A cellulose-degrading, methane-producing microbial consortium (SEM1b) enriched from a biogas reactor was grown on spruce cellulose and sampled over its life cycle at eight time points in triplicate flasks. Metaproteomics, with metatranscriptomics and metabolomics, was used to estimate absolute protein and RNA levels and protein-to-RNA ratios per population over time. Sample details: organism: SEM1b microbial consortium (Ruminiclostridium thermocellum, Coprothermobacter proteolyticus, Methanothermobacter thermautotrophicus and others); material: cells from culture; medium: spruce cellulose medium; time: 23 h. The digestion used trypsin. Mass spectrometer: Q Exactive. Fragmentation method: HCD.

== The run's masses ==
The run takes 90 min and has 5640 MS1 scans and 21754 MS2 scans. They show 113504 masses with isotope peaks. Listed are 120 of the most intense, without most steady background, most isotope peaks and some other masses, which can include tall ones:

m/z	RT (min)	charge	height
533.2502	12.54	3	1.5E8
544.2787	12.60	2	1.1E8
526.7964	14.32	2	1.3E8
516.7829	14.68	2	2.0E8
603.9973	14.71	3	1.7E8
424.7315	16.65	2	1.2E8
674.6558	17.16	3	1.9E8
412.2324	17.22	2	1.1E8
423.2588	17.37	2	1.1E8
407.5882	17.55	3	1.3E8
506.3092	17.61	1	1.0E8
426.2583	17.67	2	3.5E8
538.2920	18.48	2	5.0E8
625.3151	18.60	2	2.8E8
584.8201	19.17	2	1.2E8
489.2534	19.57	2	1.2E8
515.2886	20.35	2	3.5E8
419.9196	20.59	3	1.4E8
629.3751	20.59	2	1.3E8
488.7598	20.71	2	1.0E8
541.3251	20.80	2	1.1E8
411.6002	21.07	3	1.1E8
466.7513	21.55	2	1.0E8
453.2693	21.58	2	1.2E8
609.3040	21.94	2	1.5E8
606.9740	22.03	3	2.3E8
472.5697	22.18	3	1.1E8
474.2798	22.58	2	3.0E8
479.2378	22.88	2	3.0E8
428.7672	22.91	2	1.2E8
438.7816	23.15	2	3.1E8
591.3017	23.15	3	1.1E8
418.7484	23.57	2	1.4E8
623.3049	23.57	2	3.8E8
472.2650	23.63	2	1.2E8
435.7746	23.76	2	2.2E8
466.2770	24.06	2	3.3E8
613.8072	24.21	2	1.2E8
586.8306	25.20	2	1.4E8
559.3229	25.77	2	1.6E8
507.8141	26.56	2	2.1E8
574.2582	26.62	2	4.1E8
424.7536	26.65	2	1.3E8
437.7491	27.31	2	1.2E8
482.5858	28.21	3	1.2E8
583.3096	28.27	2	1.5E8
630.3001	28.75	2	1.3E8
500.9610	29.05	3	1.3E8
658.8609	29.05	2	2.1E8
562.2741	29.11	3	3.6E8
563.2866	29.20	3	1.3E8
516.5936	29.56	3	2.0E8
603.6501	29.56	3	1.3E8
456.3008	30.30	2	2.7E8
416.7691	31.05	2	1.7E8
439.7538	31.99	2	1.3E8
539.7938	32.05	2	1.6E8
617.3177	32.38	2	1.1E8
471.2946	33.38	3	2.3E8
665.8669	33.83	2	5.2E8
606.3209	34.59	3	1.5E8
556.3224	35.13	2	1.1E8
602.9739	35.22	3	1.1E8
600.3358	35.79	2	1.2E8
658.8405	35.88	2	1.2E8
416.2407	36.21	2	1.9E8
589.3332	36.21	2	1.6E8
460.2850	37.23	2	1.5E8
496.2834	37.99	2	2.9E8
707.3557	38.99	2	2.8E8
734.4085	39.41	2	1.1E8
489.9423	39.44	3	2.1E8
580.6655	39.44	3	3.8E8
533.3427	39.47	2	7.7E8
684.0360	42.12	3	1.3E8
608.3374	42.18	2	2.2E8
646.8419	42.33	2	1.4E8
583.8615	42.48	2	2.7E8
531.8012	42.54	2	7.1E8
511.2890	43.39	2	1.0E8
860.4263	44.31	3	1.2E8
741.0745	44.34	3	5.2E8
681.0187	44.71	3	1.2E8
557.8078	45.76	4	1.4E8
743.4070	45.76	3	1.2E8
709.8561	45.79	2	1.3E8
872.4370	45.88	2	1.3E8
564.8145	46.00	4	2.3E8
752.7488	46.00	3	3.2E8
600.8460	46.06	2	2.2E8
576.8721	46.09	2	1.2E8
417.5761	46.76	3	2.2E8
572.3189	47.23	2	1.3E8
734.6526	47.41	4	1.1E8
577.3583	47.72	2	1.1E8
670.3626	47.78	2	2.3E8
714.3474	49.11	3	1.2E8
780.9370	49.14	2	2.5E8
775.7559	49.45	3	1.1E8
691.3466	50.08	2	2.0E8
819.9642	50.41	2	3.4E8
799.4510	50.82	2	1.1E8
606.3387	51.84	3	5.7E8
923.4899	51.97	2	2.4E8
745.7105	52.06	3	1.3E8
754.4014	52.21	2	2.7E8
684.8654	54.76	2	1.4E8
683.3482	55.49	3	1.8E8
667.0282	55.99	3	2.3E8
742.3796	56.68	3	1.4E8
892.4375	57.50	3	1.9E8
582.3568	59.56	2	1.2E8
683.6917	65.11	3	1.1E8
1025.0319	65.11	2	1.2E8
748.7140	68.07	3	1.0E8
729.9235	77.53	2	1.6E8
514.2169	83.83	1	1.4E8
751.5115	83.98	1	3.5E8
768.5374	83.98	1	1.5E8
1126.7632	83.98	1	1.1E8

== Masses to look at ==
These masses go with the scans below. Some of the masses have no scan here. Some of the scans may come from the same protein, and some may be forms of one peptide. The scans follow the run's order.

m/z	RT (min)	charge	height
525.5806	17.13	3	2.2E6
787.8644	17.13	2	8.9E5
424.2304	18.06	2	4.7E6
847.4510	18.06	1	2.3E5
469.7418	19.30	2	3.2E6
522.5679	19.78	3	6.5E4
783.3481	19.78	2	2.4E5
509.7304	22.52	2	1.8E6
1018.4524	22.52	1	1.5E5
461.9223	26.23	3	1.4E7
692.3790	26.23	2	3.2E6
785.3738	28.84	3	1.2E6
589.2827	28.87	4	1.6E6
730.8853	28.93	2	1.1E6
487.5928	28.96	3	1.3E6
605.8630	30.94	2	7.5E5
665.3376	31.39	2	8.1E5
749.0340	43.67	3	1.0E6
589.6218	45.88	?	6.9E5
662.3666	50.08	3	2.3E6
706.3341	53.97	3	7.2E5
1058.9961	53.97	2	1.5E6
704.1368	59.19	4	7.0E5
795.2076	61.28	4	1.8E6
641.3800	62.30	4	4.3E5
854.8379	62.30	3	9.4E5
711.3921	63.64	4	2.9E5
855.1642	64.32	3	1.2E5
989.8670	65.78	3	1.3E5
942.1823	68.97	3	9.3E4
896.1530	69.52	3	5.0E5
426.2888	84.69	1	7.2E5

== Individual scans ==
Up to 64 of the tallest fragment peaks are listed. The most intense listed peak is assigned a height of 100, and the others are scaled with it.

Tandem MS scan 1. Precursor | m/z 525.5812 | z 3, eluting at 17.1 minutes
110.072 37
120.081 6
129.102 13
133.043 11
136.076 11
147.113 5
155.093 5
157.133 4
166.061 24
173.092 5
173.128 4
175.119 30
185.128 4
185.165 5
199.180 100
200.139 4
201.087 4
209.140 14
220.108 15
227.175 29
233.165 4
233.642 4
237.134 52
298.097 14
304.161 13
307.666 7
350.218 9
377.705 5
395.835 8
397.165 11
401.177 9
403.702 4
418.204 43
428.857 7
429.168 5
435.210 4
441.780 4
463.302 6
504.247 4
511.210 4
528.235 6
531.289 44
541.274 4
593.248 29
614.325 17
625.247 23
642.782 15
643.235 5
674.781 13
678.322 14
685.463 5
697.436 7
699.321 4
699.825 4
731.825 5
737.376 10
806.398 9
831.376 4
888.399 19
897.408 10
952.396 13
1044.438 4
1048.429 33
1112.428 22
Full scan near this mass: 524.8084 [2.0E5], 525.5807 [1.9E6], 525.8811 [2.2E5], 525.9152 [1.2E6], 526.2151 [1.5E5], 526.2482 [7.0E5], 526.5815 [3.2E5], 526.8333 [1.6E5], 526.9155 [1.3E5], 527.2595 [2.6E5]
Assignment: LIVHC(cam)GGC(cam)M(ox)LNER
Certainty: 99%
Source protein: Small GTP-binding protein (Cthe_0042, A3DBF4, Acetivibrio thermocellus)
Labelled peaks: a2 = 199.180; int VH = 237.134; y4 = 531.289; y3 = 418.204; imm. H = 110.072; y9-CH4SO = 1048.429; y1 = 175.119; y10-CH4SO++ = 593.248; b2 = 227.175; y10++ = 625.247; y9 = 1112.428; y8-CH4SO = 888.399; y5-CH4SO = 614.325; y11-CH4SO++ = 642.782; int HC(cam) = 298.097; y5 = 678.322; int VH-CO = 209.140; y8 = 952.396; y11++ = 674.781; y2 = 304.161; imm. C(cam) = 133.043; int VHC(cam) = 397.165; b8 = 897.408; b7 = 737.376; int IVH = 350.218; y3-NH3 = 401.177; b4 = 463.302; precursor-CH4SO+++ = 504.247; y7-CH4SO = 831.376; b9 = 1044.438

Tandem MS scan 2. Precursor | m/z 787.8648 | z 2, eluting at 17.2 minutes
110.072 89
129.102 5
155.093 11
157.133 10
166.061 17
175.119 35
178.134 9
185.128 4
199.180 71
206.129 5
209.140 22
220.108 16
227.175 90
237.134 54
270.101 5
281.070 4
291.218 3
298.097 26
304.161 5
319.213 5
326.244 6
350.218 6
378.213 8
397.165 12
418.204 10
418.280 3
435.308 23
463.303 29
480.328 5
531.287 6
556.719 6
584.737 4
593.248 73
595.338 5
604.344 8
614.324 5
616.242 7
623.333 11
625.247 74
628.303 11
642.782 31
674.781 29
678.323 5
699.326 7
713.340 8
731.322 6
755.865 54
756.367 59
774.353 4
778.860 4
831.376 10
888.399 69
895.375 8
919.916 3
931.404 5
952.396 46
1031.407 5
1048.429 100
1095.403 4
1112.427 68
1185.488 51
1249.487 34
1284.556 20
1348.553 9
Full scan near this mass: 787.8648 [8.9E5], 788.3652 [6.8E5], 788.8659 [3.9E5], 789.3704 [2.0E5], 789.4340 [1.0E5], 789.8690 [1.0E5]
Same neutral mass as scan 1, in a different charge state and at about the same time. Recurring here: scan 1's y2, y3, y4, y5, y8, y9, y10++ and y11++.
Assignment: LIVHC(cam)GGC(cam)M(ox)LNER
Certainty: 99%
Source protein: Small GTP-binding protein (Cthe_0042, A3DBF4, Acetivibrio thermocellus)
Labelled peaks: y9-CH4SO = 1048.429; b2 = 227.175; imm. H = 110.072; y10++ = 625.247; y10-CH4SO++ = 593.248; a2 = 199.180; y8-CH4SO = 888.399; y9 = 1112.427; precursor-CH4SO++ M+1 = 756.367; precursor-CH4SO++ = 755.865; int VH = 237.134; y10-CH4SO = 1185.488; y8 = 952.396; y1 = 175.119; y10 = 1249.487; y11-CH4SO++ = 642.782; y11++ = 674.781; b4 = 463.303; int HC(cam) = 298.097; a4 = 435.308; int VH-CO = 209.140; y11-CH4SO = 1284.556; int VHC(cam) = 397.165; b5 = 623.333; y3 = 418.204; y7-CH4SO = 831.376; y11 = 1348.553; y7 = 895.375; y12-CH4SO++ = 699.326; y10-H2O++ = 616.242; b3 = 326.244; y9++ = 556.719; int IVH = 350.218; y4 = 531.287; y12++ = 731.322; a5 = 595.338; y2 = 304.161; int HC(cam)-CO = 270.101; y5-CH4SO = 614.324; y5 = 678.323; y9-NH3 = 1095.403; precursor-H2O++ = 778.860; y6-CH4SO = 774.353

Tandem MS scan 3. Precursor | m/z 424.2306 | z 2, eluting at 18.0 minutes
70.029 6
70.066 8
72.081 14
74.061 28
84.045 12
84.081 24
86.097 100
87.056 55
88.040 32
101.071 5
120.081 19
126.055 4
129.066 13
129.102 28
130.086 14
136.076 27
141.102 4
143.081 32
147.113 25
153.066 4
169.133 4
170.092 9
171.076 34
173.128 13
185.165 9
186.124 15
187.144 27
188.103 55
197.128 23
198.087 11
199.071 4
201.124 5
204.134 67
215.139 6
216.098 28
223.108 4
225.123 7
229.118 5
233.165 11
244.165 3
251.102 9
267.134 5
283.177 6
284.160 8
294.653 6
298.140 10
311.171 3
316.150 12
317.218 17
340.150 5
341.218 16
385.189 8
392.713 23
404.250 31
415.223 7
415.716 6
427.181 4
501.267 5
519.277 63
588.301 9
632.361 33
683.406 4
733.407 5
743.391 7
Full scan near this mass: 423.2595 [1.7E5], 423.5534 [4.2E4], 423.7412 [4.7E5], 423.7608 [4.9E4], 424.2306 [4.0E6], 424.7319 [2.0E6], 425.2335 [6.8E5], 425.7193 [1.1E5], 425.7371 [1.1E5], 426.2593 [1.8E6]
Assignment: NTLDSLGK
Certainty: 99%
Source protein: Small GTP-binding protein (Cthe_0042, A3DBF4, Acetivibrio thermocellus)
Labelled peaks: imm. L/I = 86.097; y2 = 204.134; y5 = 519.277; a1 = 87.056; a2 = 188.103; y6 = 632.361; imm. D = 88.040; y4 = 404.250; y1-H2O = 129.102; b2 = 216.098; imm. T = 74.061; int TL-CO = 187.144; y1 = 147.113; imm. K-NH3 = 84.081; int TL-H2O = 197.128; y3 = 317.218; y2-H2O = 186.124; y1-NH3 = 130.086; int SL-CO = 173.128; int LDS = 316.150; b2-H2O = 198.087; int LDS-H2O = 298.140; precursor-H2O++ = 415.223; int TL = 215.139; precursor-NH3++ = 415.716; y7 = 733.407; y5-H2O = 501.267; int SL = 201.124; int LD = 229.118; b2-NH3 = 199.071; b4-NH3 = 427.181; b3-H2O = 311.171

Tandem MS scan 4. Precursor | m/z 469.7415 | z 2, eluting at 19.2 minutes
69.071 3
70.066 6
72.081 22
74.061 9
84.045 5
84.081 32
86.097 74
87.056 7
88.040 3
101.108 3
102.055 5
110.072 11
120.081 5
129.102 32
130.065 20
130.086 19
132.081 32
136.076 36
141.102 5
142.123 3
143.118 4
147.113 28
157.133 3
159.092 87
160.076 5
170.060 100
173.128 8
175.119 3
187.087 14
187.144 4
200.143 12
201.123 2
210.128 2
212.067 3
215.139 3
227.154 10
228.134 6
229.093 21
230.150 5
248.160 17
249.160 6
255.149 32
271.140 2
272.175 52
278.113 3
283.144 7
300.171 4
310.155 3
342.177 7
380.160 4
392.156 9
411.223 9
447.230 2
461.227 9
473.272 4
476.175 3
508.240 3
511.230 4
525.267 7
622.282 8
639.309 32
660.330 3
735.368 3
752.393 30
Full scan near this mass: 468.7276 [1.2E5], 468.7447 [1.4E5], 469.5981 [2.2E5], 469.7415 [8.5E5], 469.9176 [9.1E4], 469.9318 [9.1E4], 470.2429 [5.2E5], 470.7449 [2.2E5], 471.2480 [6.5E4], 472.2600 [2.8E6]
Assignment: WINNYTK
Certainty: 99%
Source protein: Small GTP-binding protein (Cthe_0042, A3DBF4, Acetivibrio thermocellus)
Labelled peaks: imm. W = 159.092; imm. L/I = 86.097; a2 = 272.175; imm. Y = 136.076; imm. K-NH3 = 84.081; y5 = 639.309; y1-H2O = 129.102; y6 = 752.393; y1 = 147.113; int NN = 229.093; y1-NH3 = 130.086; y2 = 248.160; precursor-NH3++ = 461.227; y3 = 411.223; int NNY = 392.156; imm. T = 74.061; y5-NH3 = 622.282; imm. N = 87.056; int INN = 342.177; y4 = 525.267; int IN = 228.134; y2-H2O = 230.150; b4-NH3 = 511.230; b2 = 300.171; y4-NH3 = 508.240; int NY = 278.113; imm. K = 101.108; y6-NH3 = 735.368

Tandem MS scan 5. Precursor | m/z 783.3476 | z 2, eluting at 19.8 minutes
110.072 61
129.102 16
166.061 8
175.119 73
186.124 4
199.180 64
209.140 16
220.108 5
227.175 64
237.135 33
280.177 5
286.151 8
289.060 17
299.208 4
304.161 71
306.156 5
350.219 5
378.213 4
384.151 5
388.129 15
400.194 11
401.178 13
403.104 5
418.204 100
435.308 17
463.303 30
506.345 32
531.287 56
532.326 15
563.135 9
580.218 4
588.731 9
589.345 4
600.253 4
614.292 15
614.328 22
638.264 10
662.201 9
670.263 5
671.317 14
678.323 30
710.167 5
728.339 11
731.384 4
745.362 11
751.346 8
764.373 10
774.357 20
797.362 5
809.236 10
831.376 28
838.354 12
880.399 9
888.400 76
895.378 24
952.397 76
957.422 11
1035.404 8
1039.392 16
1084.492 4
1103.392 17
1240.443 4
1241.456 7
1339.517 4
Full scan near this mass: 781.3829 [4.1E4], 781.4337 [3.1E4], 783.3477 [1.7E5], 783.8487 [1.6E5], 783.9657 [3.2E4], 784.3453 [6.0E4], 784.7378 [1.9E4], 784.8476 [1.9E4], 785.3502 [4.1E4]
Relative to scan 2, the neutral mass is about 9.03 Da lighter. The peaks in common include scan 2's b4, y1, y2, y3, y4, y5, y7 and y8. Shifted by that mass, divided by the ion's charge: scan 2's b5 to 614.292, y9 to 1103.392, y10 to 1240.443, y11 to 1339.517, y11++ to 670.263.
Assignment: LIVHC(triox)GGC(cam)M(ox)LNER
Certainty: 90%
Source protein: Small GTP-binding protein (Cthe_0042, A3DBF4, Acetivibrio thermocellus)
Labelled peaks: y3 = 418.204; y8 = 952.397; y8-CH4SO = 888.400; y1 = 175.119; y2 = 304.161; b2 = 227.175; a2 = 199.180; imm. H = 110.072; y4 = 531.287; int VH = 237.135; b4 = 463.303; y5 = 678.323; y7-CH4SO = 831.376; y7 = 895.378; y5-CH4SO = 614.328; y6-CH4SO = 774.357; int HC(triox) = 289.060; y9 = 1103.392; a4 = 435.308; y9-CH4SO = 1039.392; int VH-CO = 209.140; int VHC(triox) = 388.129; b5 = 614.292; b6 = 671.317; y3-NH3 = 401.178; y6 = 838.354; y3-H2O = 400.194; b7 = 728.339; y11-CH4SO++ = 638.264; precursor-CH4SO++ = 751.346; y2-H2O = 286.151; b9 = 1035.404; int HC(triox)GG = 403.104; int IVH = 350.219; y11++ = 670.263; y11 = 1339.517; b10-CH4SO = 1084.492; y10 = 1240.443

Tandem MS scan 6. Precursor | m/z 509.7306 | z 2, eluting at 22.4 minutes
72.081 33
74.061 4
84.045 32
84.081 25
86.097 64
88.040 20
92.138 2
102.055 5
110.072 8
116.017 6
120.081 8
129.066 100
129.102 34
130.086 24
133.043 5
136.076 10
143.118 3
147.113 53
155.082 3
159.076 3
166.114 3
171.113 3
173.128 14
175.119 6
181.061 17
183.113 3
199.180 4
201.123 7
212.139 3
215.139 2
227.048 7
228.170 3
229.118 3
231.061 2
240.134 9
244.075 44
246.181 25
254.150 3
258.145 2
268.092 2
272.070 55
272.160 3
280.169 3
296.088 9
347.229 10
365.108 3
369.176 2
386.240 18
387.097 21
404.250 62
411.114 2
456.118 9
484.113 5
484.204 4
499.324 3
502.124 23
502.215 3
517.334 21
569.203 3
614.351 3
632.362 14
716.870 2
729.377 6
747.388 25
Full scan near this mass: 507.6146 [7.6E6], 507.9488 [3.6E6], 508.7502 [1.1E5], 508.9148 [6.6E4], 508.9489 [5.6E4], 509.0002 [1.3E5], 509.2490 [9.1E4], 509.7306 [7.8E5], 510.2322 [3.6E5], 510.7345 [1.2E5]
Assignment: (pyro)-QC(cam)DDIGTVK
Certainty: 99%
Source protein: Small GTP-binding protein (Cthe_0042, A3DBF4, Acetivibrio thermocellus)
Labelled peaks: imm. L/I = 86.097; y4 = 404.250; b2 = 272.070; y1 = 147.113; a2 = 244.075; y1-H2O = 129.102; imm. V = 72.081; a1 = 84.045; y2 = 246.181; y7 = 747.388; imm. K-NH3 = 84.081; y1-NH3 = 130.086; b4 = 502.124; b3 = 387.097; y5 = 517.334; imm. D = 88.040; y4-H2O = 386.240; int TV-CO = 173.128; y6 = 632.362; y3 = 347.229; int GTV-H2O = 240.134; int TV = 201.123; y7-H2O = 729.377; imm. C(cam) = 133.043; b4-H2O = 484.113; imm. T = 74.061; int IGT-H2O = 254.150; y2-H2O = 228.170; int GT = 159.076; int IGT = 272.160; int DI = 229.118; y5-H2O = 499.324; int IG = 171.113; y6-H2O = 614.351; int TV-H2O = 183.113; int IG-CO = 143.118; int DD = 231.061; int GTV = 258.145

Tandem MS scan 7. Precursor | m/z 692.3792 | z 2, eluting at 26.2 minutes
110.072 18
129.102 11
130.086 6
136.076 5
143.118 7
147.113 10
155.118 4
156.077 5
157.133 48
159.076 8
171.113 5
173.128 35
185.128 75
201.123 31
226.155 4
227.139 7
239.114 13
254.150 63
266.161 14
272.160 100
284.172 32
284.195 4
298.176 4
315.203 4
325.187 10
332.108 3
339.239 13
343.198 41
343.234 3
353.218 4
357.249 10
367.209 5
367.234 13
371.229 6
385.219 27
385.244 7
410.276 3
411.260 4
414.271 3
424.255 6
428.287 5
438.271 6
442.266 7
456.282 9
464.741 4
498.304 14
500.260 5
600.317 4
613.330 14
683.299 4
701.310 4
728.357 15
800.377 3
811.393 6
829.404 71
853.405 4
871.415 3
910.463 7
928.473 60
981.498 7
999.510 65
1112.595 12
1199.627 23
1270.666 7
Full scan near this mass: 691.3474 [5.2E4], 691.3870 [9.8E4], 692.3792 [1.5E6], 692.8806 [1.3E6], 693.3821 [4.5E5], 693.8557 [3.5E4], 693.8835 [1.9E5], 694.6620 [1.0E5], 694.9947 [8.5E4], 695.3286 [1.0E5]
Assignment: IASLAVTDDITHK
Certainty: 99%
Source protein: Small GTP-binding protein (Cthe_0042, A3DBF4, Acetivibrio thermocellus)
Labelled peaks: b3 = 272.160; b2 = 185.128; y7 = 829.404; y9 = 999.510; b3-H2O = 254.150; y8 = 928.473; a2 = 157.133; int ASLA = 343.198; int SL-CO = 173.128; y2 = 284.172; int SL = 201.123; y3 = 385.219; y11 = 1199.627; imm. H = 110.072; y6 = 728.357; y2-H2O = 266.161; y5 = 613.330; y4 = 498.304; b4-H2O = 367.234; int TH = 239.114; y10 = 1112.595; y1-H2O = 129.102; a4 = 357.249; y1 = 147.113; b5 = 456.282; int AS = 159.076; b4 = 385.244; y9-H2O = 981.498; int AV-CO = 143.118; y12 = 1270.666; y8-H2O = 910.463; y7-H2O = 811.393; int SLAV = 371.229; y1-NH3 = 130.086; b5-H2O = 438.271; y9++ = 500.260; a5 = 428.287; int AV = 171.113; y3-H2O = 367.209; y11++ = 600.317; int LAV = 284.195; y8++ = 464.741; int TDD = 332.108

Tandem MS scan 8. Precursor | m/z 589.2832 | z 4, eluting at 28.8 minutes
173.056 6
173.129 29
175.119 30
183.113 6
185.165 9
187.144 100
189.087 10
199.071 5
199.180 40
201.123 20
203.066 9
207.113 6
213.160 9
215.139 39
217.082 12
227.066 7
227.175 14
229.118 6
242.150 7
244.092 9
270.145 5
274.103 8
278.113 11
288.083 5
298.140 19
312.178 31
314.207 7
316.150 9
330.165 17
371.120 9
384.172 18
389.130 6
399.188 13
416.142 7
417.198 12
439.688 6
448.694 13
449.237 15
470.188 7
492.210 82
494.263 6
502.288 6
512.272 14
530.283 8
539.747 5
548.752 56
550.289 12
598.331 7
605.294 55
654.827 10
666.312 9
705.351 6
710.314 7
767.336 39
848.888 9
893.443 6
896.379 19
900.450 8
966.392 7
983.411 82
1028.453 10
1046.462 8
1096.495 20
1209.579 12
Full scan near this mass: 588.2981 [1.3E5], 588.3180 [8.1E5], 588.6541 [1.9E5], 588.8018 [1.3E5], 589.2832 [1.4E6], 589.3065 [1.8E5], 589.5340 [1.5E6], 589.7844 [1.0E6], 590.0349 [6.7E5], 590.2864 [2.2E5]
Assignment: TLDSLQDGDTVLISEGC(cam)THHR
Certainty: 99%
Source protein: Small GTP-binding protein (Cthe_0042, A3DBF4, Acetivibrio thermocellus)
Labelled peaks: a2 = 187.144; y8 = 983.411; y8++ = 492.210; y9++ = 548.752; y10++ = 605.294; int LI-CO = 199.180; y6 = 767.336; b2 = 215.139; y2 = 312.178; y1 = 175.119; int SL-CO = 173.129; int SL = 201.123; y9 = 1096.495; y7 = 896.379; int LDS-H2O = 298.140; y6++ = 384.172; b3 = 330.165; y3 = 449.237; int LI = 227.175; b5-H2O = 512.272; y7++ = 448.694; b4-H2O = 399.188; y10 = 1209.579; int DT = 217.082; b4 = 417.198; y4 = 550.289; int DT-CO = 189.087; b10-H2O = 1028.453; y11++ = 654.827; int VL-CO = 185.165; int QD = 244.092; int DS = 203.066; int LDS = 316.150; y15++ = 848.888; int VL = 213.160; int GDT = 274.103; b5 = 530.283; b10 = 1046.462; int TVL = 314.207; y5 = 710.314; int LQ = 242.150; int QDGD = 416.142; y8-NH3 = 966.392; y7-H2O++ = 439.688; a5 = 502.288; y12++ = 705.351; int DGDT = 389.130; int SL-H2O = 183.113; int DG = 173.056; int LD = 229.118; int DGD = 288.083; int DT-H2O = 199.071; y9-H2O++ = 539.747

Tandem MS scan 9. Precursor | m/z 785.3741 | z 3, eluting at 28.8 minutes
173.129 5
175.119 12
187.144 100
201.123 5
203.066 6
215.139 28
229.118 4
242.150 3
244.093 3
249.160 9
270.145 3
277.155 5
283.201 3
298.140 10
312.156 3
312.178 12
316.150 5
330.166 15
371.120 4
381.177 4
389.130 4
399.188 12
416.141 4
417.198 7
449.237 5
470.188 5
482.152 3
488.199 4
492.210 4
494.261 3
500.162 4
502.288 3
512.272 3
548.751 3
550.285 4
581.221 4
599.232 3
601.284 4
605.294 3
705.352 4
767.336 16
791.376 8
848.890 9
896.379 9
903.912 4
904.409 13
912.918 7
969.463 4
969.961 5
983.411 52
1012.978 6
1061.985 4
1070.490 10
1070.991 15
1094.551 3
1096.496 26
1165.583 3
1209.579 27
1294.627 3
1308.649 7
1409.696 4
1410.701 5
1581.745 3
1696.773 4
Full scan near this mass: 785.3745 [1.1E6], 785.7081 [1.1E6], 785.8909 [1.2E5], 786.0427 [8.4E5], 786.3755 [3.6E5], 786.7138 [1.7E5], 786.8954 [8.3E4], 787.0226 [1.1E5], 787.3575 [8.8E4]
The same neutral mass as scan 8, in a different charge state and at about the same time. The peaks in common include scan 8's y8, y8++, y9, y9++, y10, y10++, y12++ and y15++.
Assignment: TLDSLQDGDTVLISEGC(cam)THHR
Certainty: 99%
Source protein: Small GTP-binding protein (Cthe_0042, A3DBF4, Acetivibrio thermocellus)
Labelled peaks: a2 = 187.144; y8 = 983.411; b2 = 215.139; y10 = 1209.579; y9 = 1096.496; y6 = 767.336; y19++ M+1 = 1070.991; b3 = 330.166; y16-NH3++ = 904.409; y2 = 312.178; y1 = 175.119; b4-H2O = 399.188; y19++ = 1070.490; int LDS-H2O = 298.140; y7 = 896.379; y15++ = 848.890; y14++ = 791.376; y16++ = 912.918; b4 = 417.198; y11 = 1308.649; y18++ = 1012.978; int DS = 203.066; int SL = 201.123; y3 = 449.237; int LDS = 316.150; int SL-CO = 173.129; y17++ M+1 = 969.961; y12 M+1 = 1410.701; y12 = 1409.696; y16-H2O++ = 903.912; y12++ = 705.352; y15 = 1696.773; y8++ = 492.210; int LD = 229.118; y19-NH3++ = 1061.985; int DGDT = 389.130; y4 = 550.285; y17++ = 969.463; int QDGD = 416.141; y10++ = 605.294; b5-H2O = 512.272; int LQ = 242.150; y14 = 1581.745; y9++ = 548.751; int QD = 244.093; b3-H2O = 312.156

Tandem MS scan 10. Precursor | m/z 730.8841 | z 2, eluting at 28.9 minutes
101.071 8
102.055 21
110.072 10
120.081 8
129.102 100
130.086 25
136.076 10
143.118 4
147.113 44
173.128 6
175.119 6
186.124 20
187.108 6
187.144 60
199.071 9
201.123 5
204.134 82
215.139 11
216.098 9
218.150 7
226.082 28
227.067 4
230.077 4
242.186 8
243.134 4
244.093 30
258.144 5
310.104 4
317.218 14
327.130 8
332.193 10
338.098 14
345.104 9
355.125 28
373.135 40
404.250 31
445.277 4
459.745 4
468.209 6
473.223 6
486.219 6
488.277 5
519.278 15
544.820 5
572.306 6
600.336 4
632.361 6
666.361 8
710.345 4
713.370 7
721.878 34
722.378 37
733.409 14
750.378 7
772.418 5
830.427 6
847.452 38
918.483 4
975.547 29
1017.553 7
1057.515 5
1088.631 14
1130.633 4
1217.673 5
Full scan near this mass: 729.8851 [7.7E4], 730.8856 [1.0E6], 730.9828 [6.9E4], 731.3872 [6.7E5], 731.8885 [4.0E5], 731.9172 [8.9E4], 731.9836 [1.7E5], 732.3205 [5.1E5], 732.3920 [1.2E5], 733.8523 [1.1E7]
Compared with scan 3, this peptide measures about 613.31 Da heavier. The peaks in common include that scan's y1, y2, y3, y4, y5, y6 and y7.
Assignment: ENELKNTLDSLGK
Certainty: 99%
Source protein: Small GTP-binding protein (Cthe_0042, A3DBF4, Acetivibrio thermocellus)
Labelled peaks: y1-H2O = 129.102; y2 = 204.134; int TL-CO = 187.144; y1 = 147.113; b3 = 373.135; y8 = 847.452; precursor-H2O++ M+1 = 722.378; precursor-H2O++ = 721.878; y4 = 404.250; b2 = 244.093; y9 = 975.547; b3-H2O = 355.125; b2-H2O = 226.082; y1-NH3 = 130.086; a1 = 102.055; y2-H2O = 186.124; y5 = 519.278; y10 = 1088.631; y3 = 317.218; y7 = 733.409; int TL = 215.139; a2 = 216.098; int LK = 242.186; y12++ = 666.361; int SL-CO = 173.128; y6 = 632.361; b4 = 486.219; b4-H2O = 468.209; y8-NH3 = 830.427; y2-NH3 = 187.108; y10++ = 544.820; y9++ = 488.277; b9 = 1057.515; int SLG = 258.144; y11 = 1217.673; int SL = 201.123; b6-H2O = 710.345; y11-H2O++ = 600.336; int EL = 243.134; b2-NH3 = 227.067

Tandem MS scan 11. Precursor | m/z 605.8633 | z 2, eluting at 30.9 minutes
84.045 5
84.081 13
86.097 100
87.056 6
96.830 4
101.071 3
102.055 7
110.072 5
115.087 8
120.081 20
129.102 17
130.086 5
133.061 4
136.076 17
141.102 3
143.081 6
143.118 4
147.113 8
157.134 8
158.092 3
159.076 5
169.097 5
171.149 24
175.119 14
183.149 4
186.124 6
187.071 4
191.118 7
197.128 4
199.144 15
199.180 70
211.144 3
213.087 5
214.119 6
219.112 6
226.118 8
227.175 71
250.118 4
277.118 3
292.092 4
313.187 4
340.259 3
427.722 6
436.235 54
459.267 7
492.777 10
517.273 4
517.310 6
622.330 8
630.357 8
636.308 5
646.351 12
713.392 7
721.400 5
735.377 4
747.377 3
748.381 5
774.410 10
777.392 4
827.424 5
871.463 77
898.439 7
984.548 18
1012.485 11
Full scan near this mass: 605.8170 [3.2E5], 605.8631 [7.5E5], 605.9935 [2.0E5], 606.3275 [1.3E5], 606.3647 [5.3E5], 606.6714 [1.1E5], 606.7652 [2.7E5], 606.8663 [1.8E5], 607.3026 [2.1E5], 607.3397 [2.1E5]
Assignment: LILPQQ(deam)QTIR
Certainty: 95%
Source protein: Small GTP-binding protein (Cthe_0042, A3DBF4, Acetivibrio thermocellus)
Labelled peaks: imm. L/I = 86.097; y7 = 871.463; b2 = 227.175; a2 = 199.180; y7++ = 436.235; y8 = 984.548; y1 = 175.119; y5 = 646.351; y6 = 774.410; y8++ = 492.777; int PQ = 226.118; y7-NH3++ = 427.722; y4 = 517.310; imm. Q-NH3 = 84.045; int LP-CO = 183.149; y1-NH3 = 158.092; imm. Q = 101.071; b3 = 340.259; int LP = 211.144

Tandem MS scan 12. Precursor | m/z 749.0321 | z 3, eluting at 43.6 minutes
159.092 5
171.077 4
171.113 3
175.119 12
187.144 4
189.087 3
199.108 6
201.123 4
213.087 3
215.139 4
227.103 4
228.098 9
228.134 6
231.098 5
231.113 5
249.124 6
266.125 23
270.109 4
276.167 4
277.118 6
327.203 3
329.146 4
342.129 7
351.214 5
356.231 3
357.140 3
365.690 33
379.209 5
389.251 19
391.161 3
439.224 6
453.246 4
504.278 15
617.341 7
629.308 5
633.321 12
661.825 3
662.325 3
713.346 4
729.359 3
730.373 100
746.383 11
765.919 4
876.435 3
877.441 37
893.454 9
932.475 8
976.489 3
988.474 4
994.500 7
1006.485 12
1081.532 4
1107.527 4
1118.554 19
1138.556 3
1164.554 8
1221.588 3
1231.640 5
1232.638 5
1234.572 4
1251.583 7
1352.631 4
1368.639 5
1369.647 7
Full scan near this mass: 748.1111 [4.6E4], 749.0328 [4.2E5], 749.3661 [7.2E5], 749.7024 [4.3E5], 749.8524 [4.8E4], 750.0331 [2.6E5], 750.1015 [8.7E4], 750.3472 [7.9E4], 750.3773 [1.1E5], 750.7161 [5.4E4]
Assignment: KNLNFEFTSGTEFPEDLTR
Certainty: 99%
Source protein: Small GTP-binding protein (Cthe_0042, A3DBF4, Acetivibrio thermocellus)
Labelled peaks: y6 = 730.373; y7 = 877.441; y6++ = 365.690; y3 = 389.251; y4 = 504.278; y1 = 175.119; y5 = 633.321; y8 = 1006.485; b6 = 746.383; b7 = 893.454; y10 = 1164.554; y11 = 1251.583; b5 = 617.341; b8 = 994.500; int PED = 342.129; b12 M+1 = 1369.647; int NL = 228.134; int FT = 249.124; int PE-CO = 199.108; int FE = 277.118; y7++ = 439.224; int FT-H2O = 231.113; int TE = 231.098; b12 = 1368.639; b9 = 1081.532; int PE = 227.103; y8-H2O = 988.474; int LT = 215.139; y9 = 1107.527; b4-NH3 = 453.246; y2 = 276.167; y6-NH3 = 713.346; int LT-CO = 187.144; y12 = 1352.631; int TS-H2O = 171.077; b8-H2O = 976.489; int TE-H2O = 213.087; int NFE = 391.161; b6-NH3 = 729.359; int TS = 189.087; b11-H2O = 1221.588; b10 = 1138.556; b3 = 356.231

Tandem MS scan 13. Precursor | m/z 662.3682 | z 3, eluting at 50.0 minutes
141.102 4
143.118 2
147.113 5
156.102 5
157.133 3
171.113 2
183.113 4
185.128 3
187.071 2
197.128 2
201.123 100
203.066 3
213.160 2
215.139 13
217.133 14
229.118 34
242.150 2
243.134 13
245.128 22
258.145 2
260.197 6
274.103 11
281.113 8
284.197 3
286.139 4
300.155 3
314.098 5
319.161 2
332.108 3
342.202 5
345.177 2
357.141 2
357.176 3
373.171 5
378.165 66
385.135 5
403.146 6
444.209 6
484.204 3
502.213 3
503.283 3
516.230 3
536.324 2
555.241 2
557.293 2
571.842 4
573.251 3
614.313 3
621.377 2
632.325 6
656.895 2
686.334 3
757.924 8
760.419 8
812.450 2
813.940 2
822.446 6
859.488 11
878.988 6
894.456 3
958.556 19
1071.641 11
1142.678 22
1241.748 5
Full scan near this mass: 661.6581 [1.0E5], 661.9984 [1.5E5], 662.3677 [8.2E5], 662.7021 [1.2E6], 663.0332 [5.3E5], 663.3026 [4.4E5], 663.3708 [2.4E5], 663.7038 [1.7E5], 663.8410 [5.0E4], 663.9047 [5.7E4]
Assignment: DILESDAVAIVVKENELK
Certainty: 99%
Source protein: Small GTP-binding protein (Cthe_0042, A3DBF4, Acetivibrio thermocellus)
Labelled peaks: a2 = 201.123; b2 = 229.118; y10 = 1142.678; y8 = 958.556; int LE = 243.134; int LE-CO = 215.139; y7 = 859.488; y9 = 1071.641; int SDA = 274.103; y14++ = 757.924; y6 = 760.419; y16++ = 878.988; y15++ = 822.446; y2 = 260.197; int ESDA = 403.146; y5 = 632.325; y1 = 147.113; b3 = 342.202; int SDAV = 373.171; int ESD-H2O = 314.098; y11 = 1241.748; y10++ = 571.842; int DAV = 286.139; int ESD = 332.108; y5-H2O = 614.313; int SD = 203.066; int VAI = 284.197; y4 = 503.283; int AI = 185.128; int NEL = 357.176; int AI-CO = 157.133; y9++ = 536.324; int IV = 213.160; y12++ = 656.895; int AV = 171.113; int KE = 258.145; y11++ = 621.377; int AV-CO = 143.118; int AVA = 242.150; int DA = 187.071

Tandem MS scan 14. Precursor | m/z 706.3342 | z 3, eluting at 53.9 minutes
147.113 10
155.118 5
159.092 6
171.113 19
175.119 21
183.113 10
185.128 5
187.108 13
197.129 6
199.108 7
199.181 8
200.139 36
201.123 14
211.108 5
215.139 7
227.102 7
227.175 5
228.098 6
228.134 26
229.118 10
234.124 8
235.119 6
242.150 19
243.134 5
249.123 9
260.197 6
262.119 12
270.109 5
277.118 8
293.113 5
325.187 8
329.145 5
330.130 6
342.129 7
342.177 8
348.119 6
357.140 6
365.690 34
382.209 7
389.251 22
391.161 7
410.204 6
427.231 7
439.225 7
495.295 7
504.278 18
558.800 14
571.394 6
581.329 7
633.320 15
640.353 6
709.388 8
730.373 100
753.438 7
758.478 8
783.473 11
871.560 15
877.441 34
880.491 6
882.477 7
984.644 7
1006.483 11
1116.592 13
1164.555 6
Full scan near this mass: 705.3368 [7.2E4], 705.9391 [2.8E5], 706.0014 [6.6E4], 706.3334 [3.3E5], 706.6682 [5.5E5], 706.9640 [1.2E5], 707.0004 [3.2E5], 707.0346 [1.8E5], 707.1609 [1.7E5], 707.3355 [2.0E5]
Relative to scan 12, this peptide measures about 128.09 Da lighter. The peaks in common include that scan's y4, y5, y6, y6++, y7, y7++, y8 and y10. Shifted by that mass: that scan's b3 to 228.134 (b2 here).
Assignment: NLNFEFTSGTEFPEDLTR
Certainty: 99%
Source protein: Small GTP-binding protein (Cthe_0042, A3DBF4, Acetivibrio thermocellus)
Labelled peaks: y6 = 730.373; a2 = 200.139; y7 = 877.441; y6++ = 365.690; b2 = 228.134; y3 = 389.251; y1 = 175.119; y4 = 504.278; y5 = 633.320; int DL-CO = 201.123; int NF = 262.119; y8 = 1006.483; int DL = 229.118; int FT = 249.123; int NF-CO = 234.124; b3 = 342.177; int FE = 277.118; int NFE = 391.161; int PE-CO = 199.108; y7++ = 439.225; int PED = 342.129; int LT = 215.139; int PE = 227.102; int LT-H2O = 197.129; y10 = 1164.555; b2-NH3 = 211.108

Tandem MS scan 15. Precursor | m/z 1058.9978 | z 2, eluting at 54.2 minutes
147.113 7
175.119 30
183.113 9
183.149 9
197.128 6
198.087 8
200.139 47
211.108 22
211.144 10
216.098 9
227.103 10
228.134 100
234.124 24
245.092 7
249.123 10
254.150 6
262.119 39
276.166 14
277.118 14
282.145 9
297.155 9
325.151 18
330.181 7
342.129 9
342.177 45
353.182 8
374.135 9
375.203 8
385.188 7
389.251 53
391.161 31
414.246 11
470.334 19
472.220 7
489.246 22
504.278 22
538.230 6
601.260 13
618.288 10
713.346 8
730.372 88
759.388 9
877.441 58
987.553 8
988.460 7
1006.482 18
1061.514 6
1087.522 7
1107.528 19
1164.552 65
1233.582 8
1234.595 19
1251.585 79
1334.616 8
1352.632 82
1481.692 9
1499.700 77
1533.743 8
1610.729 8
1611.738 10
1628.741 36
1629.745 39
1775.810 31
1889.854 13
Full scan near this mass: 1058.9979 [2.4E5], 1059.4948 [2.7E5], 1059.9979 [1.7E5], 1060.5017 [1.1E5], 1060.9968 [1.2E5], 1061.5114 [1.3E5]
The same neutral mass as scan 14, at another charge and at about the same time. The peaks in common include scan 14's b3, y1, y3, y4, y6, y7, y8 and y10.
Assignment: NLNFEFTSGTEFPEDLTR
Certainty: 99%
Source protein: Small GTP-binding protein (Cthe_0042, A3DBF4, Acetivibrio thermocellus)
Labelled peaks: b2 = 228.134; y6 = 730.372; y12 = 1352.632; y11 = 1251.585; y13 = 1499.700; y10 = 1164.552; y7 = 877.441; y3 = 389.251; a2 = 200.139; b3 = 342.177; y14 M+1 = 1629.745; int NF = 262.119; y14 = 1628.741; y15 = 1775.810; int NFE = 391.161; y1 = 175.119; int NF-CO = 234.124; b4 = 489.246; b2-NH3 = 211.108; y4 = 504.278; y9 = 1107.528; b3-NH3 = 325.151; y8 = 1006.482; y2 = 276.166; int FE = 277.118; y16 = 1889.854; b5-NH3 = 601.260; b5 = 618.288; y14-H2O M+1 = 1611.738; int FT = 249.123; int PE = 227.103; int PED = 342.129; y13-H2O = 1481.692; y14-H2O = 1610.729; y12-H2O = 1334.616; y11-H2O = 1233.582; int LNF = 375.203; y6-NH3 = 713.346; b4-NH3 = 472.220; int NFEF = 538.230

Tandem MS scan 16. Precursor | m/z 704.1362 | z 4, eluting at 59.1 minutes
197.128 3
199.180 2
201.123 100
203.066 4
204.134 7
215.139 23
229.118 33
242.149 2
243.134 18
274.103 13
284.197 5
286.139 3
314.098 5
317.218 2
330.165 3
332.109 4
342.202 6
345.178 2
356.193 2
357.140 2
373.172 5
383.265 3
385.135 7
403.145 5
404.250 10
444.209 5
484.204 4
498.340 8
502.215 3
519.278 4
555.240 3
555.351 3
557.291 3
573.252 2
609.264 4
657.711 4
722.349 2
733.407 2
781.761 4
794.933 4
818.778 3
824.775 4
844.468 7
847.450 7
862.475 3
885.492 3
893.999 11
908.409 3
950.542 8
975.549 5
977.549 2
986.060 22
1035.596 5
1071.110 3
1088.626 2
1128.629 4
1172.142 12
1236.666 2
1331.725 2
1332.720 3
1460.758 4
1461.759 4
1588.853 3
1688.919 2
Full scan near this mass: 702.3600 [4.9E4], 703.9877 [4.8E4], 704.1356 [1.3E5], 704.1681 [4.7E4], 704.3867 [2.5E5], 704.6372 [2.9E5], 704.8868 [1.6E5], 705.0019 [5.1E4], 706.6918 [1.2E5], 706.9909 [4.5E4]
Compared with scan 13, this peptide measures about 828.43 Da heavier. The peaks in common include that scan's b2 and b3. Shifted by that mass: that scan's y1 to 975.549 (y9 here), y2 to 1088.626 (y10 here), y4 to 1331.725 (y12 here), y5 to 1460.758 (y13 here), y6 to 1588.853 (y14 here).
Assignment: DILESDAVAIVVKENELKNTLDSLGK
Certainty: 99%
Source protein: Small GTP-binding protein (Cthe_0042, A3DBF4, Acetivibrio thermocellus)
Labelled peaks: a2 = 201.123; b2 = 229.118; int TL = 215.139; y18++ = 986.060; int LE = 243.134; int SDA = 274.103; y22++ = 1172.142; y16++ = 893.999; y4 = 404.250; y17++ = 950.542; y15++ = 844.468; y2 = 204.134; y8 = 847.450; b3 = 342.202; y19++ = 1035.596; int SDAV = 373.172; int ESD-H2O = 314.098; int ESDA = 403.145; int VAI = 284.197; y9 = 975.549; int NTLD = 444.209; y14++ = 794.933; int ESD = 332.109; y13 M+1 = 1461.759; int SD = 203.066; y5 = 519.278; y23+++ = 824.775; y22+++ = 781.761; y21++ = 1128.629; y13 = 1460.758; y18+++ = 657.711; y24+++ = 862.475; y14 = 1588.853; y20++ = 1071.110; y16-NH3++ = 885.492; int LES = 330.165; int DAV = 286.139; y12 M+1 = 1332.720; int VAIV = 383.265; int TL-H2O = 197.128; y10 = 1088.626; y12 = 1331.725; y23++ = 1236.666; y3 = 317.218; y18-NH3++ = 977.549; y7 = 733.407; int AVA = 242.149

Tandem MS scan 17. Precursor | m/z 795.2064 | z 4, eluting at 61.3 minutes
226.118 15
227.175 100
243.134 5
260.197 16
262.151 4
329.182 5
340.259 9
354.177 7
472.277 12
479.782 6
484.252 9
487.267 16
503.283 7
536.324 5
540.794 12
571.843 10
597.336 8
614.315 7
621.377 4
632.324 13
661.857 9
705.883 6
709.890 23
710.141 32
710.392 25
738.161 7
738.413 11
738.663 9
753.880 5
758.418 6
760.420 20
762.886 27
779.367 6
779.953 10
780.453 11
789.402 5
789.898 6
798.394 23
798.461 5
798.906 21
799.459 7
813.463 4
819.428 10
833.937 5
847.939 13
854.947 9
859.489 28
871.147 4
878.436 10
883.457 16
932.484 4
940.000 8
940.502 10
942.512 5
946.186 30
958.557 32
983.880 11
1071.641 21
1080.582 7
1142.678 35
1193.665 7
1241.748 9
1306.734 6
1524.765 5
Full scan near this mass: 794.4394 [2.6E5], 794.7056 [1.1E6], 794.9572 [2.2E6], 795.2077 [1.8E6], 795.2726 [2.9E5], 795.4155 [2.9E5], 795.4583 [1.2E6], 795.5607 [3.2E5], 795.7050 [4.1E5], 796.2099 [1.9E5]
Assignment: LILPQQQTIRDILESDAVAIVVKENELK via the M+2 peak
Certainty: 85%
Source protein: Small GTP-binding protein (Cthe_0042, A3DBF4, Acetivibrio thermocellus)
Labelled peaks: b2 = 227.175; y10 = 1142.678; y8 = 958.557; y25++++ M+1 = 710.141; y25+++ = 946.186; y7 = 859.489; y25++++ M+2 = 710.392; y25++++ = 709.890; y9 = 1071.641; y6 = 760.420; y2 = 260.197; int PQ = 226.118; y5 = 632.324; y26++++ M+1 = 738.413; y26+++ = 983.880; y10++ = 571.843; y11 = 1241.748; b3 = 340.259; y26++++ M+2 = 738.663; y26++++ = 738.161; y5-H2O = 614.315; y4 = 503.283; int PQQ = 354.177; y8++ = 479.782; y9++ = 536.324; int LE = 243.134; y23+++ = 871.147; y11++ = 621.377

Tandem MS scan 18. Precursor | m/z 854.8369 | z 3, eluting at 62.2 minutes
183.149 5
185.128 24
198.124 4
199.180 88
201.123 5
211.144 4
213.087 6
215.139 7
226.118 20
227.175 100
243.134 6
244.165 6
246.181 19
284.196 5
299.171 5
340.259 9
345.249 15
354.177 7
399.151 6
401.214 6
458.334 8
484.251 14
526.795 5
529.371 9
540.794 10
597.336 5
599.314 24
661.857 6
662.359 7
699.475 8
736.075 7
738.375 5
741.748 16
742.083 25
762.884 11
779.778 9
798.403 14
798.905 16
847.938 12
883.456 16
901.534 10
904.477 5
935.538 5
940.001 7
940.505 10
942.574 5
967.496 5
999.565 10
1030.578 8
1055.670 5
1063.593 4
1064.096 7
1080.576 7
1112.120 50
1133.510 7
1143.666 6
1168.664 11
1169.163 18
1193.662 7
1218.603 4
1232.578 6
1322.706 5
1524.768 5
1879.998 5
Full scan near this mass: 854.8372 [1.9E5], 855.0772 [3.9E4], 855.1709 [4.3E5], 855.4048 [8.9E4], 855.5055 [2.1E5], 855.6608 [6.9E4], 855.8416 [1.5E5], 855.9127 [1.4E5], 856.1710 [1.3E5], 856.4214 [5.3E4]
Compared with scan 11, the neutral mass is about 1351.78 Da heavier. Shared peaks include that scan's b2 and b3. Moved by the same mass, divided by the ion's charge: that scan's y7++ to 1112.120 (y20++ here), y8++ to 1168.664 (y21++ here).
Assignment: LILPQQQTIRDILESDAVAIVVK
Certainty: 99%
Source protein: Small GTP-binding protein (Cthe_0042, A3DBF4, Acetivibrio thermocellus)
Labelled peaks: b2 = 227.175; a2 = 199.180; y20++ = 1112.120; y20+++ M+1 = 742.083; int AI = 185.128; int PQ = 226.118; y2 = 246.181; y21++ M+1 = 1169.163; y20+++ = 741.748; y3 = 345.249; y21++ = 1168.664; y18++ = 999.565; y9 = 901.534; y5 = 529.371; b3 = 340.259; y4 = 458.334; y10 = 1030.578; y7 = 699.475; int PQQ = 354.177; int TI = 215.139; y19++ M+1 = 1064.096; y11 = 1143.666; int LE = 243.134; int VAI = 284.196; y17++ = 935.538; int LP-CO = 183.149; int LP = 211.144; y19++ = 1063.593; int PQ-CO = 198.124

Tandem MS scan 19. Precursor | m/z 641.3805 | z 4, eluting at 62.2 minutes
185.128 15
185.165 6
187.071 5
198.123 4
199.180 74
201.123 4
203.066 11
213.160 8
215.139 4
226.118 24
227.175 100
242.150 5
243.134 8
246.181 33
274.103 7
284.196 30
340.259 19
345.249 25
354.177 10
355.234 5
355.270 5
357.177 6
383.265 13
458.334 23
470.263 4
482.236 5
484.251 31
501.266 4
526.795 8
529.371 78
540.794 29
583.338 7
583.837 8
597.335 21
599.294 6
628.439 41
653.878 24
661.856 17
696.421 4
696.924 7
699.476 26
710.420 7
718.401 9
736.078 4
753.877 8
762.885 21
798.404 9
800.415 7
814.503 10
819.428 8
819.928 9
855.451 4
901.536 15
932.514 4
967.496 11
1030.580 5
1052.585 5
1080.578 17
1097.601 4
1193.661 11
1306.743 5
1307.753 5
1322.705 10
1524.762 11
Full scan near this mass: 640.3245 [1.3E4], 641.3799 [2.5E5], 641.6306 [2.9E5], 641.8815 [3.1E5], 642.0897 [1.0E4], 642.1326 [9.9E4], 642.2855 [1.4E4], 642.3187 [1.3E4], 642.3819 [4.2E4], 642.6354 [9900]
Same neutral mass as scan 18, at another charge and at about the same time. The peaks in common include that scan's b3, y2, y3, y4, y5, y7, y9 and y10.
Assignment: LILPQQQTIRDILESDAVAIVVK
Certainty: 99%
Source protein: Small GTP-binding protein (Cthe_0042, A3DBF4, Acetivibrio thermocellus)
Labelled peaks: b2 = 227.175; y5 = 529.371; a2 = 199.180; y6 = 628.439; y2 = 246.181; int VAI = 284.196; y7 = 699.476; y3 = 345.249; int PQ = 226.118; b11++ = 653.878; y4 = 458.334; b3 = 340.259; int AI = 185.128; y9 = 901.536; int VAIV = 383.265; int SD = 203.066; int PQQ = 354.177; y8 = 814.503; int IV = 213.160; int LE = 243.134; b12++ = 710.420; int SDA = 274.103; int IV-CO = 185.165; int DAVA = 357.177; y10 = 1030.580; int AVA = 242.150; int AVAI = 355.234; int PQQQ = 482.236; b11 M+1 = 1307.753; b11 = 1306.743; int DA = 187.071; int TI = 215.139; b16++ = 932.514; int PQ-CO = 198.123

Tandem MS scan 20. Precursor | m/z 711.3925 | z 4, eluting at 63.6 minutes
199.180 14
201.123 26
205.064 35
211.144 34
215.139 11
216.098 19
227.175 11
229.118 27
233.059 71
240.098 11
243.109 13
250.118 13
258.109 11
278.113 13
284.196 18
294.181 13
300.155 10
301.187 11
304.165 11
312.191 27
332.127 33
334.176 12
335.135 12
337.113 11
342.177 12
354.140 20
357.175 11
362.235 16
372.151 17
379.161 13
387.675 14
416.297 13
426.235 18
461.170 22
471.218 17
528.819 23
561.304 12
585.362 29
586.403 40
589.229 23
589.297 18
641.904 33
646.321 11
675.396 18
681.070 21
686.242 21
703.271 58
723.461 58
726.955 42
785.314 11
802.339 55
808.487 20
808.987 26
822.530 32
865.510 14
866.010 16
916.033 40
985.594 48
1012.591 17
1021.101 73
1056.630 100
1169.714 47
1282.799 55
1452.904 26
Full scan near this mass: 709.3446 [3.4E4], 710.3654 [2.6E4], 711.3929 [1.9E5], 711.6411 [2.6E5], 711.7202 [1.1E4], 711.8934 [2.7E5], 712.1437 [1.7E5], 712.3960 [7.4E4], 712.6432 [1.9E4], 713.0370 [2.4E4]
Assignment: no reliable match

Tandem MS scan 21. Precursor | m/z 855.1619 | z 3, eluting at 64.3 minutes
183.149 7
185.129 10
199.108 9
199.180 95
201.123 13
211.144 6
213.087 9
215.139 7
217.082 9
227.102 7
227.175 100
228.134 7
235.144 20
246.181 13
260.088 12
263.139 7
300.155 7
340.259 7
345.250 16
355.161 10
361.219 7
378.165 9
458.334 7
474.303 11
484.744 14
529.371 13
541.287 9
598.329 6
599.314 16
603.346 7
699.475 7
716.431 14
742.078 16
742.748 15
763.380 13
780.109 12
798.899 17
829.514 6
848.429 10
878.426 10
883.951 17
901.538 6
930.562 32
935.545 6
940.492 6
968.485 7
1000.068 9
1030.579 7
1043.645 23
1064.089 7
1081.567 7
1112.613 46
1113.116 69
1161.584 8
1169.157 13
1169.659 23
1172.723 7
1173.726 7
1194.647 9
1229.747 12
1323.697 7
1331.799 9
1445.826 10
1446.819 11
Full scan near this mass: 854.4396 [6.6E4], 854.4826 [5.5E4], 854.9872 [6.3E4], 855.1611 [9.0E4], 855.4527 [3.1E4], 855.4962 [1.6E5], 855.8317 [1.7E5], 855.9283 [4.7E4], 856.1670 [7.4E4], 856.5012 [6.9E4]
Relative to scan 19, the neutral mass is about 0.97 Da heavier. Shared peaks include scan 19's b3, y2, y3, y4, y5, y7, y9 and y10.
Assignment: LILPQQ(deam)QTIRDILESDAVAIVVK
Certainty: 65%
Lower-ranked matches: LILPQ(deam)QQTIRDILESDAVAIVVK [15%]; LILPQQQ(deam)TIRDILESDAVAIVVK [15%]
Source protein: Small GTP-binding protein (Cthe_0042, A3DBF4, Acetivibrio thermocellus)
Labelled peaks, assuming the first: b2 = 227.175; a2 = 199.180; y20++ M+1 = 1113.116; y20++ = 1112.613; y21++ M+1 = 1169.659; y3 = 345.250; y20+++ = 742.078; y2 = 246.181; y5 = 529.371; y21++ = 1169.157; int PQQ(deam) = 355.161; y7 = 699.475; y10 = 1030.579; y4 = 458.334; b3 = 340.259; y19++ = 1064.089; y9 = 901.538; y17++ = 935.545

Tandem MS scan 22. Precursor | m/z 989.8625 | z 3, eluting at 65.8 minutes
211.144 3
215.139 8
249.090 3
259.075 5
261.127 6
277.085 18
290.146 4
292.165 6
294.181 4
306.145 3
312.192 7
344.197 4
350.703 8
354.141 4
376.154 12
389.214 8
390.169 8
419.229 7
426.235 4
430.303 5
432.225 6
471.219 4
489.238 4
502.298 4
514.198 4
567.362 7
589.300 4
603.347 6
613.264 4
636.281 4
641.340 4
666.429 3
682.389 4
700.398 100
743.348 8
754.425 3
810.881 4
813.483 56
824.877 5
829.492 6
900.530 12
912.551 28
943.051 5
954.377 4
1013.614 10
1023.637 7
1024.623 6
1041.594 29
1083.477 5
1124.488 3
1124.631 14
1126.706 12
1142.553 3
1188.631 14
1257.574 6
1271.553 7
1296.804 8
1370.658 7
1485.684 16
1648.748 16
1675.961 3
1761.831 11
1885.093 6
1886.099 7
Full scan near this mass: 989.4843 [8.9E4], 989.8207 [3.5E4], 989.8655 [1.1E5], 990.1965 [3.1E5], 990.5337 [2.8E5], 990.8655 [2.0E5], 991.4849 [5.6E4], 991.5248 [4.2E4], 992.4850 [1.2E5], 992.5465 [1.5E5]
Assignment: YKC(triox)AVEQNVPITNYGILIAYVHGILK
Certainty: 40%
Source protein: Small GTP-binding protein (Cthe_0042, A3DBF4, Acetivibrio thermocellus), if the peptide is right
Labelled peaks: y10 = 1126.706; y8 = 900.530; y9 = 1013.614; y12 = 1296.804; y17 M+1 = 1886.099; y5 = 567.362; y7 = 829.492; y17 = 1885.093; b2 = 292.165; b9 = 1083.477; y17++ = 943.051; y4 = 430.303; b4 = 514.198; b5 = 613.264; b4-NH3++ = 249.090; y6 = 666.429

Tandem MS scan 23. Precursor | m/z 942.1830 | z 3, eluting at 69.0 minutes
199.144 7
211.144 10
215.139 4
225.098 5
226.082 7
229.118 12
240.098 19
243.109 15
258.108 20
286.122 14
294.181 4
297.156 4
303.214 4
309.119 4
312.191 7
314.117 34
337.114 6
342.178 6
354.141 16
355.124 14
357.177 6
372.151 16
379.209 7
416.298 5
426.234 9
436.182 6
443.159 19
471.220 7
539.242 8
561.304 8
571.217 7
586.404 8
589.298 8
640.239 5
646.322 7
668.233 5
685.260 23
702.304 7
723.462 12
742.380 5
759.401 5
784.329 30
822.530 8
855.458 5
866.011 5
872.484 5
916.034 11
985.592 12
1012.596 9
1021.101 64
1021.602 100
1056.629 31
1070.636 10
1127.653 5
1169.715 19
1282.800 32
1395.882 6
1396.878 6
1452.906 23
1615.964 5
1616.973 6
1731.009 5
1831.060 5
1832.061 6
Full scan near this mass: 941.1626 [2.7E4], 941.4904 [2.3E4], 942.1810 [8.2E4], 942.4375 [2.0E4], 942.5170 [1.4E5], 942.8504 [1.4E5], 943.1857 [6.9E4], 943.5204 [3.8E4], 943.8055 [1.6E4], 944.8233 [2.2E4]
Assignment: C(pyrocam)AVEQNVPITNYGILIAYVHGILKR
Certainty: 70%
Source protein: Small GTP-binding protein (Cthe_0042, A3DBF4, Acetivibrio thermocellus), if the peptide is right
Labelled peaks: y18++ M+1 = 1021.602; y18++ = 1021.101; b3 = 314.117; y11 = 1282.800; y9 = 1056.629; b7 = 784.329; b6 = 685.260; y13 = 1452.906; int EQ = 258.108; int EQ-H2O = 240.098; y10 = 1169.715; b4 = 443.159; int EQN-H2O = 354.141; int EQN = 372.151; int QN = 243.109; a3 = 286.122; int VE = 229.118; y6 = 723.462; y8 = 985.592; y16++ = 916.034; y19++ = 1070.636; int PI = 211.144; y18-NH3++ = 1012.596; int PITN = 426.234; y7 = 822.530; int PITNY = 589.298; y5 = 586.404; int PITNYG = 646.322; int VEQN = 471.220; b5 = 571.217; int PIT = 312.191; y12 M+1 = 1396.878; int QNV = 342.178; int VEQ = 357.177; y16 M+1 = 1832.061; y12 = 1395.882; y14 M+1 = 1616.973; int TNYG = 436.182; b6-NH3 = 668.233; y14 = 1615.964; y16 = 1831.060; y3 = 416.298; y20++ = 1127.653; int IT = 215.139; y2 = 303.214; int PIT-H2O = 294.181

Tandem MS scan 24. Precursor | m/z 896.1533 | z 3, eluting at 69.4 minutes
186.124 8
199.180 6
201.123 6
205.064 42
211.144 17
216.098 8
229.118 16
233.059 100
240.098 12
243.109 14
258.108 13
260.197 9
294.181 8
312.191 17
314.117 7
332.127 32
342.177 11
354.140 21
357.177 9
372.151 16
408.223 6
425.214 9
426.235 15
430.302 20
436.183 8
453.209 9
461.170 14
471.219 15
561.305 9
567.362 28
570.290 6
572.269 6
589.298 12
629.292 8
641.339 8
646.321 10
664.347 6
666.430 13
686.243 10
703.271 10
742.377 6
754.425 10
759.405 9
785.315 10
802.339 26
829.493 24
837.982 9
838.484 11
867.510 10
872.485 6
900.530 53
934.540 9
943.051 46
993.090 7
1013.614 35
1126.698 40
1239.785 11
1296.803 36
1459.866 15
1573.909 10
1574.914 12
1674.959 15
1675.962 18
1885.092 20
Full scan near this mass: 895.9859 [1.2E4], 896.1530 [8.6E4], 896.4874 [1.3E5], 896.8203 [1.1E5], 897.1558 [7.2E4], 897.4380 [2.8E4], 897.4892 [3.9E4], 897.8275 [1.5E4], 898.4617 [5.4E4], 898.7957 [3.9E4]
Assignment: no confident match

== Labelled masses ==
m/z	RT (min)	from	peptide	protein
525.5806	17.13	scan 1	LIVHC(cam)GGC(cam)M(ox)LNER	Small GTP-binding protein (A3DBF4)
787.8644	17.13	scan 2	LIVHC(cam)GGC(cam)M(ox)LNER	Small GTP-binding protein (A3DBF4)
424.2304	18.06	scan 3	NTLDSLGK	Small GTP-binding protein (A3DBF4)
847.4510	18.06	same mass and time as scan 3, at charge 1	NTLDSLGK	Small GTP-binding protein (A3DBF4)
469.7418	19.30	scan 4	WINNYTK	Small GTP-binding protein (A3DBF4)
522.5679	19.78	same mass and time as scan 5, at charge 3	LIVHC(triox)GGC(cam)M(ox)LNER	Small GTP-binding protein (A3DBF4)
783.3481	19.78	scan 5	LIVHC(triox)GGC(cam)M(ox)LNER	Small GTP-binding protein (A3DBF4)
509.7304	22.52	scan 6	(pyro)-QC(cam)DDIGTVK	Small GTP-binding protein (A3DBF4)
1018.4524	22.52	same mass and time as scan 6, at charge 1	(pyro)-QC(cam)DDIGTVK	Small GTP-binding protein (A3DBF4)
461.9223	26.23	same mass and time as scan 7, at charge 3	IASLAVTDDITHK	Small GTP-binding protein (A3DBF4)
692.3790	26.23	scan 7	IASLAVTDDITHK	Small GTP-binding protein (A3DBF4)
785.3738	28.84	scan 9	TLDSLQDGDTVLISEGC(cam)THHR	Small GTP-binding protein (A3DBF4)
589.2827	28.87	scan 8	TLDSLQDGDTVLISEGC(cam)THHR	Small GTP-binding protein (A3DBF4)
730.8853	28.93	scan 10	ENELKNTLDSLGK	Small GTP-binding protein (A3DBF4)
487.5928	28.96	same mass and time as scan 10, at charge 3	ENELKNTLDSLGK	Small GTP-binding protein (A3DBF4)
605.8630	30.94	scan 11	LILPQQ(deam)QTIR	Small GTP-binding protein (A3DBF4)
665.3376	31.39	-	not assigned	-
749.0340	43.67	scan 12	KNLNFEFTSGTEFPEDLTR	Small GTP-binding protein (A3DBF4)
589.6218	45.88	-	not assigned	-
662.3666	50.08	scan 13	DILESDAVAIVVKENELK	Small GTP-binding protein (A3DBF4)
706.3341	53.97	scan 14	NLNFEFTSGTEFPEDLTR	Small GTP-binding protein (A3DBF4)
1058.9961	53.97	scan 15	NLNFEFTSGTEFPEDLTR	Small GTP-binding protein (A3DBF4)
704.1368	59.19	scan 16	DILESDAVAIVVKENELKNTLDSLGK	Small GTP-binding protein (A3DBF4)
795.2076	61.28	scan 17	LILPQQQTIRDILESDAVAIVVKENELK via the M+2 peak	Small GTP-binding protein (A3DBF4)
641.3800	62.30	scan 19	LILPQQQTIRDILESDAVAIVVK	Small GTP-binding protein (A3DBF4)
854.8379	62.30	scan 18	LILPQQQTIRDILESDAVAIVVK	Small GTP-binding protein (A3DBF4)
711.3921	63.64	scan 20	not assigned	-
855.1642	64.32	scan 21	LILPQQ(deam)QTIRDILESDAVAIVVK (site uncertain)	Small GTP-binding protein (A3DBF4)
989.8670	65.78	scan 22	YKC(triox)AVEQNVPITNYGILIAYVHGILK (only a guess)	Small GTP-binding protein (A3DBF4), if the peptide is right
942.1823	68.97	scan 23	C(pyrocam)AVEQNVPITNYGILIAYVHGILKR (uncertain)	Small GTP-binding protein (A3DBF4), if the peptide is right
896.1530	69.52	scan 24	not assigned	-
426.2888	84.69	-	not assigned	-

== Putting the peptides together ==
- Scans 1, 2, 3, 4, 5, 6, 7, 8, 9, 10, 11, 12, 13, 14, 15, 16, 17, 18, 19 and 21: 14 peptides of Small GTP-binding protein (Cthe_0042, A3DBF4, Acetivibrio thermocellus). These scans cover residues 160-172, 199-234, 282-311, 315-340 and 343-355 of its 400 residues. Scans 22 and 23 may belong here too.